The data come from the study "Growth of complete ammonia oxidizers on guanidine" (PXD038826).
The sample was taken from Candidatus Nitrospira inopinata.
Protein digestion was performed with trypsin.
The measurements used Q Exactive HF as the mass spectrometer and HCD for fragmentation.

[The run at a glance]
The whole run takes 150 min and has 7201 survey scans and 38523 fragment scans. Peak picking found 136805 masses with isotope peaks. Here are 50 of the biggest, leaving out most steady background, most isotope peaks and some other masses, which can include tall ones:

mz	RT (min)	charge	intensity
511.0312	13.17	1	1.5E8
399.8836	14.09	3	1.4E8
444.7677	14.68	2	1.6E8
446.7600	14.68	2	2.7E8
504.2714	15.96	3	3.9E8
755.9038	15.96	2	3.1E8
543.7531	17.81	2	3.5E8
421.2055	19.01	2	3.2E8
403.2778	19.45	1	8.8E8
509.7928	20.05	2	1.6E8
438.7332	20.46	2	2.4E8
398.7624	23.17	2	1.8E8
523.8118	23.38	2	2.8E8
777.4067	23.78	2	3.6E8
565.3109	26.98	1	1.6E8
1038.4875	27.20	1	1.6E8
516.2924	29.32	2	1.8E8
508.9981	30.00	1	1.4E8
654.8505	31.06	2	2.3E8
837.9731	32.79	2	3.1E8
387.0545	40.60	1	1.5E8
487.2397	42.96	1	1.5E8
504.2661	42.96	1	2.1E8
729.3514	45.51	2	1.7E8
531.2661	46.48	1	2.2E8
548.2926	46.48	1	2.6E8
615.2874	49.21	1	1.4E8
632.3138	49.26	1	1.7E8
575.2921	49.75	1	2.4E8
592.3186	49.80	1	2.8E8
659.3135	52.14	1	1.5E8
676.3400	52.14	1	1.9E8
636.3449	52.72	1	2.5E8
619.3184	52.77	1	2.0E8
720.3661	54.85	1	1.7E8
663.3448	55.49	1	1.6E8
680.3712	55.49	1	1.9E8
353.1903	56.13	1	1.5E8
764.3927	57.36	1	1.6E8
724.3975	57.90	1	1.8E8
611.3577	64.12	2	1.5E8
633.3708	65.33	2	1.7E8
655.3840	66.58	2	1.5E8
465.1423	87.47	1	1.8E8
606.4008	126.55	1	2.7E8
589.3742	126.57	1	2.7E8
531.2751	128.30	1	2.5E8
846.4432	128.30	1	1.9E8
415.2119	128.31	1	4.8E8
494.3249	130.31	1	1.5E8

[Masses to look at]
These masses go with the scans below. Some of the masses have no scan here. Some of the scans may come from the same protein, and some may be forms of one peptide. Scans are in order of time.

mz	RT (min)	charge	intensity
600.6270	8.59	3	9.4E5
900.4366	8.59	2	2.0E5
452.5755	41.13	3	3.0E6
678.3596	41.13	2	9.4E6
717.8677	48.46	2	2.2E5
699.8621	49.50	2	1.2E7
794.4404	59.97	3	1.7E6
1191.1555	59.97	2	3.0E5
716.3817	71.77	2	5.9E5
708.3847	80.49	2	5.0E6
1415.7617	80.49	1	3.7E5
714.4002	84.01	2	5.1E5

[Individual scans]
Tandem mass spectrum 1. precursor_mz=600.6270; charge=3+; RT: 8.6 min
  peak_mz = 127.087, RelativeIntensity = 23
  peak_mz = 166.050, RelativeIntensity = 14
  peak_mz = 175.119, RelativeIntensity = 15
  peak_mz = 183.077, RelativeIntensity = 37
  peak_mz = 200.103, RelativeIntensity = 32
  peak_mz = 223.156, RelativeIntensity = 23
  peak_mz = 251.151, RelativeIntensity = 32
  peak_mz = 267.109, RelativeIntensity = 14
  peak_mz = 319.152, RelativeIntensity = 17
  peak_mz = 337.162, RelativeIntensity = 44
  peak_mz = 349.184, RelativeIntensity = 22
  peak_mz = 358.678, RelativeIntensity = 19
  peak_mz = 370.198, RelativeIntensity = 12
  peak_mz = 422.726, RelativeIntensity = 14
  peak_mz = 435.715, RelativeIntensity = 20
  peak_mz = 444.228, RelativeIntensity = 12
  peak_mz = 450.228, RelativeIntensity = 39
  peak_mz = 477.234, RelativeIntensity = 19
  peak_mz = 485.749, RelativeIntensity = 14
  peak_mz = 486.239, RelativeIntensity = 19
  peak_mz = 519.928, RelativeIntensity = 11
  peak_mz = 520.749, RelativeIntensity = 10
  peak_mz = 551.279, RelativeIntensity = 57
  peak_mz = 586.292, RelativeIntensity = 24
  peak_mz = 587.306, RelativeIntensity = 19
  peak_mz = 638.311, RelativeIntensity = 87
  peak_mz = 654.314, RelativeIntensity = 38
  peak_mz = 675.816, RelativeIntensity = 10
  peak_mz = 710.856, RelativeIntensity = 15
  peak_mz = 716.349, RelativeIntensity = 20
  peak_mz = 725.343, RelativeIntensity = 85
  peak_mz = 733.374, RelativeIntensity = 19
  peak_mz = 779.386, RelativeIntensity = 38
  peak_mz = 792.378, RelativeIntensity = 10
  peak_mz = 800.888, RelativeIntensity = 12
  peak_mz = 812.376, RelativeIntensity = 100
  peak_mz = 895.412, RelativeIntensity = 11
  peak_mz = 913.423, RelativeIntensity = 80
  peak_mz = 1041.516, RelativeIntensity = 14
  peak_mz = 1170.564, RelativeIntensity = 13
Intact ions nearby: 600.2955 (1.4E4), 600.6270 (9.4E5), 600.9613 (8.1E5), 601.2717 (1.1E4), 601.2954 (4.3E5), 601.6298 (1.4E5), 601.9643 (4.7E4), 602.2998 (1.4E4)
Fragment annotation:
y1+	175.119
b2-NH3+	183.077
b2+	200.103
internal HI-CO	223.156
internal HI	251.151
internal HE	267.109
b3-H2O+	319.152
b3+	337.162
y3+	349.184
b6++	358.678
b7-NH3++	435.715
b7++	444.228
y4+	450.228
b8-H2O++	485.749
b8-NH3++	486.239
y5+	551.279
b5+	587.306
y6+	638.311
b6+	716.349
y7+	725.343
y14-NH3++	792.378
y14++	800.888
y8+	812.376
y9-H2O+	895.412
y9+	913.423
Plausible peptides:
1. AQHIHEK[Carbamyl]TSSSTTSSR - 90%
Source protein: Pup--protein ligase (pafA, A0A0S4KUZ5, Candidatus Nitrospira)

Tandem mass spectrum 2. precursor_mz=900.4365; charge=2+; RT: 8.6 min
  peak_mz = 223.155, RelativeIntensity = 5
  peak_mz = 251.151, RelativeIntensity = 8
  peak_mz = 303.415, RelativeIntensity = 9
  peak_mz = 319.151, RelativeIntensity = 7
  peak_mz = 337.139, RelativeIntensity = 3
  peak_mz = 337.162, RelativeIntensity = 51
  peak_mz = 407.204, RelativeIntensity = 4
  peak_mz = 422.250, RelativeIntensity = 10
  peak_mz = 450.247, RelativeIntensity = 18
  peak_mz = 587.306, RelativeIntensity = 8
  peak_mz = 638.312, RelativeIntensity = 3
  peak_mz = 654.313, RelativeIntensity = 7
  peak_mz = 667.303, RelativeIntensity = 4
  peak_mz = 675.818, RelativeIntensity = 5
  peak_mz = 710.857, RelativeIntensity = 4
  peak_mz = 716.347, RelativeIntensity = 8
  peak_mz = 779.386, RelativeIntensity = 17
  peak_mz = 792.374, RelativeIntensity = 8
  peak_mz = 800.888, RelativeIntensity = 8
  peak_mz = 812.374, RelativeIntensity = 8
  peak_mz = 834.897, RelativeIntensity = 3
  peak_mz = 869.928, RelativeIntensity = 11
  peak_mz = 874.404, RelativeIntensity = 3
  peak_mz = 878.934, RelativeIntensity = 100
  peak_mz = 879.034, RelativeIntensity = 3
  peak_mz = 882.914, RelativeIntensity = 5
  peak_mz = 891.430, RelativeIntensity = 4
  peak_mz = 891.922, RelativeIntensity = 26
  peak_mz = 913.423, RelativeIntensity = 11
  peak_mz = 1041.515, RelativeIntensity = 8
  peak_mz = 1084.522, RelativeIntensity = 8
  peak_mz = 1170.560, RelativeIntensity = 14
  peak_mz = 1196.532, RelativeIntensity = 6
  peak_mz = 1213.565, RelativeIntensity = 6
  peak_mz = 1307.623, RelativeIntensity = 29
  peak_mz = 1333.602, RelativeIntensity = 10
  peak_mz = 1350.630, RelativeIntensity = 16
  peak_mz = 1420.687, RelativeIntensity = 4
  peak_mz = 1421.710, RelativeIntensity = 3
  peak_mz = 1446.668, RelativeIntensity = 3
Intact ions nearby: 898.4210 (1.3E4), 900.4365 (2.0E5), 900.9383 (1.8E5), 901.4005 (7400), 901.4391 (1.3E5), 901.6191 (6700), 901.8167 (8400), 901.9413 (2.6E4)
Same neutral mass as scan 1, at another charge and at about the same time. Recurring here: scan 1's b3+, b5+, b6+, y6+, y8+, y9+ and y14++.
Fragment annotation:
internal HI-CO	223.155
internal HI	251.151
b3-H2O+	319.151
b3+	337.162
a4+	422.250
b4+	450.247
b5+	587.306
y6+	638.312
b12++	675.818
b6+	716.347
y14-NH3++	792.374
y14++	800.888
y8+	812.374
prec-H2O++	891.430
prec-NH3++	891.922
y9+	913.423
y10+	1084.522
y11-NH3+	1196.532
y11+	1213.565
b12-NH3+	1333.602
b12+	1350.630
Plausible peptides:
1. AQHIHEK[Carbamyl]TSSSTTSSR - 90%
Source protein: Pup--protein ligase (pafA, A0A0S4KUZ5, Candidatus Nitrospira)

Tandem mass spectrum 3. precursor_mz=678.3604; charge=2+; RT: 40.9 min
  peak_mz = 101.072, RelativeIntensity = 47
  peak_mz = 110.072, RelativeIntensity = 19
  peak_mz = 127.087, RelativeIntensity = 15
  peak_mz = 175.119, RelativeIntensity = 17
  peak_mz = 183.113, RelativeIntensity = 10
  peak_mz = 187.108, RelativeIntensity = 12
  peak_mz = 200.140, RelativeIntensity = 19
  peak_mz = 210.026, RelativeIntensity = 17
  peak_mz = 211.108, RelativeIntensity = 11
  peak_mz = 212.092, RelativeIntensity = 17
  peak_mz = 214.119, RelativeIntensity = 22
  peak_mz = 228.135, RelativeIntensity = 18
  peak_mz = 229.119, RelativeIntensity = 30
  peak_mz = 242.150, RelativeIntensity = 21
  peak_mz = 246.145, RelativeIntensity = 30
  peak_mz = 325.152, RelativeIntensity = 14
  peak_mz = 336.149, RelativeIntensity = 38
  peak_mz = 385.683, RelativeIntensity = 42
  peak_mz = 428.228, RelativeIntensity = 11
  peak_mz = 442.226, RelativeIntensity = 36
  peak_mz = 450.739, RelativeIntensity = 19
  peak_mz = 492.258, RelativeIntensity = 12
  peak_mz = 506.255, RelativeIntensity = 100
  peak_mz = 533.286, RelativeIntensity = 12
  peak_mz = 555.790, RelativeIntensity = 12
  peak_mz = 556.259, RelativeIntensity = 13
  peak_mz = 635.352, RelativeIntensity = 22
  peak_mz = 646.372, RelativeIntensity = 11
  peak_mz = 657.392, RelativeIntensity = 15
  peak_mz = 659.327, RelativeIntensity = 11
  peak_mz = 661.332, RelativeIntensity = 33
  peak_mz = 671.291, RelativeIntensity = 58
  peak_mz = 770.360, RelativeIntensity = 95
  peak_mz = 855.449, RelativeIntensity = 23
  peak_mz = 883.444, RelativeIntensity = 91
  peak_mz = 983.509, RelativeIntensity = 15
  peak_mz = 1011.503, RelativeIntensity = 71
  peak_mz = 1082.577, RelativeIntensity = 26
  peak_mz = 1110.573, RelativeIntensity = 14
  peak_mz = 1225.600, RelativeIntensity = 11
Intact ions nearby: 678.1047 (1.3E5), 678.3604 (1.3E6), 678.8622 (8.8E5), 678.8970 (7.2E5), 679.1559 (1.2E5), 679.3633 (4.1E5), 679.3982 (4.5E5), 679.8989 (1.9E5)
Fragment annotation:
imm Q	101.072
imm H	110.072
internal VN	214.119
y2-H2O+	228.135
y2-NH3+	229.119
internal IQ	242.150
y2+	246.145
b5++	336.149
b6++	385.683
b7++	442.226
b8++	506.255
b9++	555.790
b4+	556.259
b5+	671.291
b6+	770.360
a7+	855.449
b7+	883.444
a8+	983.509
b8+	1011.503
a9+	1082.577
b9+	1110.573
Plausible peptides:
1. HRFDDVIQVNL - 99%
Source protein: Uncharacterized protein (NITINOP_2008, A0A0S4KX29, Candidatus Nitrospira)

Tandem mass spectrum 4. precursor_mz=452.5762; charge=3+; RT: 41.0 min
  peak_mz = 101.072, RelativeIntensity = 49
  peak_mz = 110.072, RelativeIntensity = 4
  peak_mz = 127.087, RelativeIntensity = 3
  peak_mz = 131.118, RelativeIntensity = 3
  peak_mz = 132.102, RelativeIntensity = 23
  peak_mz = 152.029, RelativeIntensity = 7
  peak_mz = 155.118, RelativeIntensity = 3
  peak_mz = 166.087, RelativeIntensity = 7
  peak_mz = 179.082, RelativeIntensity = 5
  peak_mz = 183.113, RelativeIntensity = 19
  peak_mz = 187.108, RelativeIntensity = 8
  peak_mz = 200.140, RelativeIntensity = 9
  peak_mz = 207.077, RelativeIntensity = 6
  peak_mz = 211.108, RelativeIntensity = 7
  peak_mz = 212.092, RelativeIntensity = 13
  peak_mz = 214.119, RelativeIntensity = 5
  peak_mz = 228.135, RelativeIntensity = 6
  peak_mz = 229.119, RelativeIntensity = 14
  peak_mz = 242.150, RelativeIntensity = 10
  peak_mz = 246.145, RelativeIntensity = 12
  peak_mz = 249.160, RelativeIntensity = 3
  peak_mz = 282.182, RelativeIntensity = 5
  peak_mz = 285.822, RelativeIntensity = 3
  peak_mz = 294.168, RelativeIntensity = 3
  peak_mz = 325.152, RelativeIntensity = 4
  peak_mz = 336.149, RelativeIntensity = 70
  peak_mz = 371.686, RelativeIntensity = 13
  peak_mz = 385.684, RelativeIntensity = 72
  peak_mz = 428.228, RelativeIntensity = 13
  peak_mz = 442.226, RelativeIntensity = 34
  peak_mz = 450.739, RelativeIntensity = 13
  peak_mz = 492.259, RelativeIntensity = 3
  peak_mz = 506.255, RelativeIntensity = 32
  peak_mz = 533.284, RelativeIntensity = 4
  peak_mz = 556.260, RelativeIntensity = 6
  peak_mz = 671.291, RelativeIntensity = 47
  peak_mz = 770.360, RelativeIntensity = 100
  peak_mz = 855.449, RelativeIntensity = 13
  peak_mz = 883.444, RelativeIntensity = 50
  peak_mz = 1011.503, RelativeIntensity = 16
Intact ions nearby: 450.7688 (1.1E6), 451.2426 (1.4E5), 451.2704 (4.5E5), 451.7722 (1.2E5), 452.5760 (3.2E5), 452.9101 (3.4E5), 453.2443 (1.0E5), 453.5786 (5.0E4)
Same neutral mass as scan 3, in a different charge state and at about the same time. Recurring here: that scan's b5++, b6+, b6++, b7+, b7++, b8+, b8++ and y2+.
Fragment annotation:
imm Q	101.072
imm H	110.072
y1+	132.102
internal VN	214.119
y2-H2O+	228.135
y2-NH3+	229.119
internal IQ	242.150
y2+	246.145
b2+	294.168
b5++	336.149
b6++	385.684
b7++	442.226
b8++	506.255
b4+	556.260
b5+	671.291
b6+	770.360
a7+	855.449
b7+	883.444
b8+	1011.503
Plausible peptides:
1. HRFDDVIQVNL - 99%
Source protein: Uncharacterized protein (NITINOP_2008, A0A0S4KX29, Candidatus Nitrospira)

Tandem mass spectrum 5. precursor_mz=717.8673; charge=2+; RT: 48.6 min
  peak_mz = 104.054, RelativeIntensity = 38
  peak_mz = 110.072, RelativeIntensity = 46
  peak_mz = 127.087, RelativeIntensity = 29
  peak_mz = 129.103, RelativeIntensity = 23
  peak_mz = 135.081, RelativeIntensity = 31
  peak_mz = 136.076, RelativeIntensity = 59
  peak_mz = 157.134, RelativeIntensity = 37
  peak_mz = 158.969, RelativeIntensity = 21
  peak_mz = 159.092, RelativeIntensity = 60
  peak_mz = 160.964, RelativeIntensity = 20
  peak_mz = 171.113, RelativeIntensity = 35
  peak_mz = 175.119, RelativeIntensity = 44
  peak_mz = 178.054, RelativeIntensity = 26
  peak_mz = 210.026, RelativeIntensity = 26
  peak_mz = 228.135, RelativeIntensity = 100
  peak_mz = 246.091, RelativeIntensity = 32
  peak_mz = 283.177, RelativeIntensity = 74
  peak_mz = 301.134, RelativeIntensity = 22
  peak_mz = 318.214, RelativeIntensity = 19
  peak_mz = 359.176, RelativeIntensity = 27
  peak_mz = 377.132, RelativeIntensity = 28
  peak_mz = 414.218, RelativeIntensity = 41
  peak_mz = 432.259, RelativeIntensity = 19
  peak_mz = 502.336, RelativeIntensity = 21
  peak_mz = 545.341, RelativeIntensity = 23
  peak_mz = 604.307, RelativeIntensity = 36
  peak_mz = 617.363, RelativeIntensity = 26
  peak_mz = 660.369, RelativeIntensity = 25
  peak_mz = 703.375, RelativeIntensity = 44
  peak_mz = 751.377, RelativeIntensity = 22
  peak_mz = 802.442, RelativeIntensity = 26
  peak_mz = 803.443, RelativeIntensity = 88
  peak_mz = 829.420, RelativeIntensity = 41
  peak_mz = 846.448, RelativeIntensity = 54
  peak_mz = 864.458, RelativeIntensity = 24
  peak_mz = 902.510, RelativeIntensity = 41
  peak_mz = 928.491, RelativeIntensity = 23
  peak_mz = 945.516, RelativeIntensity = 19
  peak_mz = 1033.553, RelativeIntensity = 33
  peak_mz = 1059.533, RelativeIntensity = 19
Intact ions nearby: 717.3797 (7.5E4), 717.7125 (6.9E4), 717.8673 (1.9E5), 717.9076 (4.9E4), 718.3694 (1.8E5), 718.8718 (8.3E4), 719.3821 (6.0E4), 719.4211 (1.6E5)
Fragment annotation: -
Plausible peptides: unidentified

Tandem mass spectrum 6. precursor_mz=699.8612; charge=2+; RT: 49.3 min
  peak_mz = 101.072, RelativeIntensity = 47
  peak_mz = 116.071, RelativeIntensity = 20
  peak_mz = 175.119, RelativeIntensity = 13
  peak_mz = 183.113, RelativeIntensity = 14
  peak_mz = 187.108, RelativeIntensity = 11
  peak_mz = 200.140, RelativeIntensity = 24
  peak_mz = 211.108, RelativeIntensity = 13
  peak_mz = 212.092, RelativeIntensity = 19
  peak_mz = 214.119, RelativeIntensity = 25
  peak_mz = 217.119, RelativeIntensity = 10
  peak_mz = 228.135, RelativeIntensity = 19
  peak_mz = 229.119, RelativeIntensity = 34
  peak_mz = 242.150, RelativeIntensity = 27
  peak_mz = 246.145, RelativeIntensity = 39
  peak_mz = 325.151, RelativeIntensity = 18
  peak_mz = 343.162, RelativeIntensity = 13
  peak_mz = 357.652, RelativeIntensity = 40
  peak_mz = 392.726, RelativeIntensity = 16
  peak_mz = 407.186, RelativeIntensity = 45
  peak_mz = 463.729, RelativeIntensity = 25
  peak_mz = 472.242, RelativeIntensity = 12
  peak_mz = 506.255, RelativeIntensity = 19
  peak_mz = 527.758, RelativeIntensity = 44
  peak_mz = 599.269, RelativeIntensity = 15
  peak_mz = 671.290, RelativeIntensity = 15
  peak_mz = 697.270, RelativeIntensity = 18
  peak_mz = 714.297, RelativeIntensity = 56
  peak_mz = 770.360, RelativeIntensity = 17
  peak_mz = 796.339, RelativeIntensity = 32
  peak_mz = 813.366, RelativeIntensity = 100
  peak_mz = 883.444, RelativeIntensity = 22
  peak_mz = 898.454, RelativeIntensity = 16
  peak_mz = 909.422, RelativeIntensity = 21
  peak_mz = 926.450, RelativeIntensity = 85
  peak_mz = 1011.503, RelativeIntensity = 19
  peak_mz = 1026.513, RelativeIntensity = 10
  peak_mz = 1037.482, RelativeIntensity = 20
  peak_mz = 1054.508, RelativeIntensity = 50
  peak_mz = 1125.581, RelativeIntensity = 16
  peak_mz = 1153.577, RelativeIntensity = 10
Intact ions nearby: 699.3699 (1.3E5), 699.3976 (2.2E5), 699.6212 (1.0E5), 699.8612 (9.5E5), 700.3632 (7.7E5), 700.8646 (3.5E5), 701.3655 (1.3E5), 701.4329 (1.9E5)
Compared with scan 4, this peptide measures about 43.00 Da heavier. Shared peaks include that scan's y2+. Shifted by that mass, divided by the ion's charge: scan 4's b4+ to 599.269, b5+ to 714.297, b5++ to 357.652, b6+ to 813.366, b6++ to 407.186.
Fragment annotation:
imm Q	101.072
internal VN	214.119
y2-H2O+	228.135
y2-NH3+	229.119
internal IQ	242.150
y2+	246.145
b5++	357.652
b6++	407.186
b7++	463.729
b8++	527.758
b4+	599.269
b5-NH3+	697.270
b5+	714.297
b6-NH3+	796.339
b6+	813.366
y8-NH3+	898.454
b7-NH3+	909.422
b7+	926.450
a8+	1026.513
b8-NH3+	1037.482
b8+	1054.508
a9+	1125.581
b9+	1153.577
Plausible peptides:
1. [Carbamyl]-HRFDDVIQVNL - 75%
Source protein: Uncharacterized protein (NITINOP_2008, A0A0S4KX29, Candidatus Nitrospira), if the peptide is right

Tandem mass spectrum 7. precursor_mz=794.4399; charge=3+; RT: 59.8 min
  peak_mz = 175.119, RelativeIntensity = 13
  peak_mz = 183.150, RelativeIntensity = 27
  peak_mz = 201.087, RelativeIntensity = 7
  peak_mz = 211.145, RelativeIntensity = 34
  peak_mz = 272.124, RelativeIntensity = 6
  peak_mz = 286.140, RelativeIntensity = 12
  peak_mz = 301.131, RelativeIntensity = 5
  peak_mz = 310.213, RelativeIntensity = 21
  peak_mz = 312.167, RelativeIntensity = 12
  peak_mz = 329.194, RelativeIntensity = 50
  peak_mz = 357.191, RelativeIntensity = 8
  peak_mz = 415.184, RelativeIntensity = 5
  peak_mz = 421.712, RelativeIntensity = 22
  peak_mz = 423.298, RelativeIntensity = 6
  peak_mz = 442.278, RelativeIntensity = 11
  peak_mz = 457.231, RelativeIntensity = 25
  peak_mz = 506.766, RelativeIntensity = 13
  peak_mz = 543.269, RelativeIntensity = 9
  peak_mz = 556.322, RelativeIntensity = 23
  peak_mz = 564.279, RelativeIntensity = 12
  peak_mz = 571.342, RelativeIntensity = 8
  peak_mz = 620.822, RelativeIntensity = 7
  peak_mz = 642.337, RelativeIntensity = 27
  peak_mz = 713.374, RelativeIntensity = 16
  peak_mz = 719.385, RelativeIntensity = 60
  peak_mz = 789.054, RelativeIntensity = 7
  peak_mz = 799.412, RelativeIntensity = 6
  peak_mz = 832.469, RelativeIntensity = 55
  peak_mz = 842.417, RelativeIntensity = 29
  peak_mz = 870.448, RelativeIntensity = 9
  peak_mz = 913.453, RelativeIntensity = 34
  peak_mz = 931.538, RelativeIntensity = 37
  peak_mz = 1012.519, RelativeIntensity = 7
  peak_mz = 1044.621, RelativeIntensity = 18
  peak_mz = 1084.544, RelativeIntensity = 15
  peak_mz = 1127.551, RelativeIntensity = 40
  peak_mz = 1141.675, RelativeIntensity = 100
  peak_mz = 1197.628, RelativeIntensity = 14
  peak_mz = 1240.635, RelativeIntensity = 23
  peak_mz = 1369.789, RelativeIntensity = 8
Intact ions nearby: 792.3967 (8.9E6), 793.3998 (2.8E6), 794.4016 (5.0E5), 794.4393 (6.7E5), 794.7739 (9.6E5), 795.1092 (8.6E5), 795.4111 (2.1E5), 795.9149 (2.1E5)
Fragment annotation:
y1+	175.119
internal LP-CO	183.150
internal AE	201.087
internal LP	211.145
internal AEA	272.124
internal AVD	286.140
b2+	301.131
internal PLV	310.213
y3-NH3+	312.167
y3+	329.194
b6++	357.191
internal EAVD	415.184
b7++	421.712
internal LPLV	423.298
y4+	442.278
b8++	457.231
b9++	506.766
b4+	543.269
y5+	556.322
b10++	564.279
y10++	571.342
b11++	620.822
b5+	642.337
b6+	713.374
y6+	719.385
y7+	832.469
b7+	842.417
b8+	913.453
y8+	931.538
b9+	1012.519
y9+	1044.621
b10+	1127.551
y10+	1141.675
b11+	1240.635
y12+	1369.789
Plausible peptides:
1. HYK[Carbamyl]AVAEAVDLPLVLYNIPGR - 90%
Source protein: 4-hydroxy-tetrahydrodipicolinate synthase (dapA, A0A0S4KSB5, Candidatus Nitrospira)

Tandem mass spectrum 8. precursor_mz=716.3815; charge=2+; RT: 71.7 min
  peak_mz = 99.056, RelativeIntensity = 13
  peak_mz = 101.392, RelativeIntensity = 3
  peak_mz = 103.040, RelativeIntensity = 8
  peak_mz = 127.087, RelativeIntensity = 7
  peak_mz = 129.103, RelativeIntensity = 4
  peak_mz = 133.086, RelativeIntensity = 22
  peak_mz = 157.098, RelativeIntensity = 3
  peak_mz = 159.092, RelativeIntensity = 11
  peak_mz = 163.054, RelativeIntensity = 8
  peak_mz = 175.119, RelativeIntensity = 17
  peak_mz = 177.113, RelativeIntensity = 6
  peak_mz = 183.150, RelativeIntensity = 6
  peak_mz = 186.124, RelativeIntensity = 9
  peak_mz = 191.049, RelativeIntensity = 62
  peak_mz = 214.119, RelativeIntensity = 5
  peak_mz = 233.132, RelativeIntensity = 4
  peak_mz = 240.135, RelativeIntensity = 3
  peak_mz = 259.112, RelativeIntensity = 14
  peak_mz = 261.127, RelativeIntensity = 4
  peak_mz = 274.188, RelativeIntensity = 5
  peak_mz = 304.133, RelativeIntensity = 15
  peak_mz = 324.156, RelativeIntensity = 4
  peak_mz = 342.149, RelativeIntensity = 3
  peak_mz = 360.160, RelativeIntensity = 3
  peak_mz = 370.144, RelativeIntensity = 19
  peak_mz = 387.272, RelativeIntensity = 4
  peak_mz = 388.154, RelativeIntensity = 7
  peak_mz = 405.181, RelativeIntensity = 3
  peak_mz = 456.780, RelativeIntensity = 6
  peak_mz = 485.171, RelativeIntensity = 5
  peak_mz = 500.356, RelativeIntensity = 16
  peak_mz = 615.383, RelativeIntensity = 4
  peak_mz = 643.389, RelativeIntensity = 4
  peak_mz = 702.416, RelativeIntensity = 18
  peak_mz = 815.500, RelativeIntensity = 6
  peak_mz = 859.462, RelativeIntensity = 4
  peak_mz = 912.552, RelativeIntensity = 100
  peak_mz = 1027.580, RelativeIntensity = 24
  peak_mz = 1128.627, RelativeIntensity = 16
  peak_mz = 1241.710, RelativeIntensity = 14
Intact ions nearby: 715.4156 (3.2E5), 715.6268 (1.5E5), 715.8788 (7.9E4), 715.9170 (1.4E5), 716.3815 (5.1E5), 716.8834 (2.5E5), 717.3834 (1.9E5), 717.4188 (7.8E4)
Fragment annotation:
a1+	163.054
y1+	175.119
b1+	191.049
b2-CH4SO+	240.135
y2+	274.188
b2+	304.133
y3+	387.272
b3+	405.181
y8++	456.780
y4+	500.356
y5+	615.383
y6+	702.416
y7+	815.500
y8+	912.552
y9+	1027.580
y10+	1128.627
y11+	1241.710
Plausible peptides:
1. [Carbamyl]-M[Oxidation]LTDPISDLLVR - 90%
Source protein: Small ribosomal subunit protein uS8 (rpsH, A0A0S4KTV3, Candidatus Nitrospira)

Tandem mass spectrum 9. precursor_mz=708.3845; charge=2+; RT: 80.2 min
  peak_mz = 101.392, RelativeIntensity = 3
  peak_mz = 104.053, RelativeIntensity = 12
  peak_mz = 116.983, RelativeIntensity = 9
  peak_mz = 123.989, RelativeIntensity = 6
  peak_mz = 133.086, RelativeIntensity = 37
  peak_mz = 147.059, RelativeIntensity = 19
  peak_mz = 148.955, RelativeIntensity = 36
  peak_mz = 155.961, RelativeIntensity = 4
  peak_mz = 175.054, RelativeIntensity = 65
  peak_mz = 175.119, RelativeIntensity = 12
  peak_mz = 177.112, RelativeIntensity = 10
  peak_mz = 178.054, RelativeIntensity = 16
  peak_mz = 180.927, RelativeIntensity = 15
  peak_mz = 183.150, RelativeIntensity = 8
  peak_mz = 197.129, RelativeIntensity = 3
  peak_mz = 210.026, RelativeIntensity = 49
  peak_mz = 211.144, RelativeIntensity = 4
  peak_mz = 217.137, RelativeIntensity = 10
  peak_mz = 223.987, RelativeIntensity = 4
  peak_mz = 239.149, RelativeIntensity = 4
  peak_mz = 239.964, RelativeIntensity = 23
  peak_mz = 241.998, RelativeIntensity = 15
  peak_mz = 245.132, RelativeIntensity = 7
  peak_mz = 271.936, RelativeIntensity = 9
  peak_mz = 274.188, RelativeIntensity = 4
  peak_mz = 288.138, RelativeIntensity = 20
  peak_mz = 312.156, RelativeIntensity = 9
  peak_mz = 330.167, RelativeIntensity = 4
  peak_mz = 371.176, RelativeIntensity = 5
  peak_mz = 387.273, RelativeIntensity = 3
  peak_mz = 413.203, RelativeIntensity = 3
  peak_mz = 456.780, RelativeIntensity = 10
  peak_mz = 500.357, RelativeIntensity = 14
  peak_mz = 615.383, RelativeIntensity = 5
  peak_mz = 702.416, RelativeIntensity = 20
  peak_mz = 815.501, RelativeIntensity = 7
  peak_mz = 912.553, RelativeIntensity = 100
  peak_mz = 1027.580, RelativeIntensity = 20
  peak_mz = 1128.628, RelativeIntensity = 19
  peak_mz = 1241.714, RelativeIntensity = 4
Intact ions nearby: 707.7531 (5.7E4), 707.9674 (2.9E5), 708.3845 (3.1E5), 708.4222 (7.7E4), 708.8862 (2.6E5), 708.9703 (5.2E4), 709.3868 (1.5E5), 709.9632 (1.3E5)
Relative to scan 8, the neutral mass is about 15.99 Da lighter. The peaks in common include that scan's y5+, y6+, y7+, y8+, y8++, y9+, y10+ and y11+. Moved by the same mass: that scan's b1+ to 175.054, b2+ to 288.138.
Fragment annotation:
imm M	104.053
a1+	147.059
b1+	175.054
y1+	175.119
internal PI-CO	183.150
internal PI	211.144
y2+	274.188
b2+	288.138
internal LTD-H2O	312.156
internal LTD	330.167
b3-H2O+	371.176
y3+	387.273
internal DPIS	413.203
y8++	456.780
y4+	500.357
y5+	615.383
y6+	702.416
y7+	815.501
y8+	912.553
y9+	1027.580
y10+	1128.628
y11+	1241.714
Plausible peptides:
1. [Carbamyl]-MLTDPISDLLVR - 90%
Source protein: Small ribosomal subunit protein uS8 (rpsH, A0A0S4KTV3, Candidatus Nitrospira)

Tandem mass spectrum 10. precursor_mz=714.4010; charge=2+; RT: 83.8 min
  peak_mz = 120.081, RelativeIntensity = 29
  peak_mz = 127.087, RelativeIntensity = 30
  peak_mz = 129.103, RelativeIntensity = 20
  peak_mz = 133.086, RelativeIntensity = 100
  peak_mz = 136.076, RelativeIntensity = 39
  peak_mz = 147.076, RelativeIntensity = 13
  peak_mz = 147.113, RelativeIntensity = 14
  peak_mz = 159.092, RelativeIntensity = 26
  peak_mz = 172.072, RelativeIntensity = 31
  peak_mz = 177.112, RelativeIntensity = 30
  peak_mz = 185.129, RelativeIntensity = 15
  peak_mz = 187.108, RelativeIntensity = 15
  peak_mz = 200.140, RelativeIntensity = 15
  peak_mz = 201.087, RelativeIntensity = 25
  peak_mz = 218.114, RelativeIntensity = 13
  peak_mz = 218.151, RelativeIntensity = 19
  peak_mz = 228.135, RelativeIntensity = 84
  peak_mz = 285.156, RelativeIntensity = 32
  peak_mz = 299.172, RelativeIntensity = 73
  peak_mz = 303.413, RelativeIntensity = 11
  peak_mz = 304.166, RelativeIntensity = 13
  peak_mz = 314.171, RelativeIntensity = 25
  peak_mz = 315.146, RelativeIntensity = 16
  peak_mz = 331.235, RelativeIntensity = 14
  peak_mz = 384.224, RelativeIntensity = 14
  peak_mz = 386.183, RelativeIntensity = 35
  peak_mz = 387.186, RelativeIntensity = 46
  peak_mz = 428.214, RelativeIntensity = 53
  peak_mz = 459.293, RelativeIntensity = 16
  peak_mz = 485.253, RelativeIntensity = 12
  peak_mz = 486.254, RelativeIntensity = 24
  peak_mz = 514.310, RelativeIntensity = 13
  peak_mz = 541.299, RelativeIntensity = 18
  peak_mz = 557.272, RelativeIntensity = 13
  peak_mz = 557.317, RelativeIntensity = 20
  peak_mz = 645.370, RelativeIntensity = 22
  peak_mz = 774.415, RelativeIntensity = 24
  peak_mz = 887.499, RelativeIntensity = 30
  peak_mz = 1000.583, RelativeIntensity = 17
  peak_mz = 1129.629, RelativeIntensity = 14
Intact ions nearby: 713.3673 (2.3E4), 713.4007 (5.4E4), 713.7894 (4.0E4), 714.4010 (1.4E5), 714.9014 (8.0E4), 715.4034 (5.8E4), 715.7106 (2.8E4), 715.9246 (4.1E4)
Fragment annotation:
y1-H2O+	129.103
y1+	147.113
imm W	159.092
internal LA	185.129
a2+	200.140
internal AE	201.087
y2+	218.151
b2+	228.135
b3+	299.172
internal LAE	314.171
internal WQ	315.146
y3+	331.235
b4+	428.214
y4+	459.293
b5+	541.299
internal IEWQ	557.272
y5+	645.370
y6+	774.415
y7+	887.499
y8+	1000.583
y9+	1129.629
Plausible peptides:
1. [Carbamyl]-ALAELIEWQIAK - 90%
Source protein: 4-hydroxy-tetrahydrodipicolinate synthase (dapA, A0A0S4KSB5, Candidatus Nitrospira)

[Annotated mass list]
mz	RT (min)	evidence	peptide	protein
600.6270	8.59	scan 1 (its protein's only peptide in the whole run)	AQHIHEK[Carbamyl]TSSSTTSSR	pafA (rests on one peptide)
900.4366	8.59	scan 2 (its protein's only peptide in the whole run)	AQHIHEK[Carbamyl]TSSSTTSSR	pafA (rests on one peptide)
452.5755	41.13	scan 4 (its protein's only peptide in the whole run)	HRFDDVIQVNL	Uncharacterized protein (A0A0S4KX29) (rests on one peptide)
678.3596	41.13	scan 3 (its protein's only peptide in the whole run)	HRFDDVIQVNL	Uncharacterized protein (A0A0S4KX29) (rests on one peptide)
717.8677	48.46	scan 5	not assigned	-
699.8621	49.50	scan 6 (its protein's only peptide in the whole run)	[Carbamyl]-HRFDDVIQVNL (uncertain)	Uncharacterized protein (A0A0S4KX29), if the peptide is right (rests on one peptide)
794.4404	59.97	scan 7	HYK[Carbamyl]AVAEAVDLPLVLYNIPGR	dapA
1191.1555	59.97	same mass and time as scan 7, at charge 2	HYK[Carbamyl]AVAEAVDLPLVLYNIPGR	dapA
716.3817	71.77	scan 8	[Carbamyl]-M[Oxidation]LTDPISDLLVR	rpsH
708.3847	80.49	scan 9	[Carbamyl]-MLTDPISDLLVR	rpsH
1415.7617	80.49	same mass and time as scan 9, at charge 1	[Carbamyl]-MLTDPISDLLVR	rpsH
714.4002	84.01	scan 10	[Carbamyl]-ALAELIEWQIAK	dapA

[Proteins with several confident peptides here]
- Scans 7 and 10: 2 peptides of 4-hydroxy-tetrahydrodipicolinate synthase (dapA, A0A0S4KSB5, Candidatus Nitrospira). These scans cover residues 22-33 and 117-137 of its 290 residues.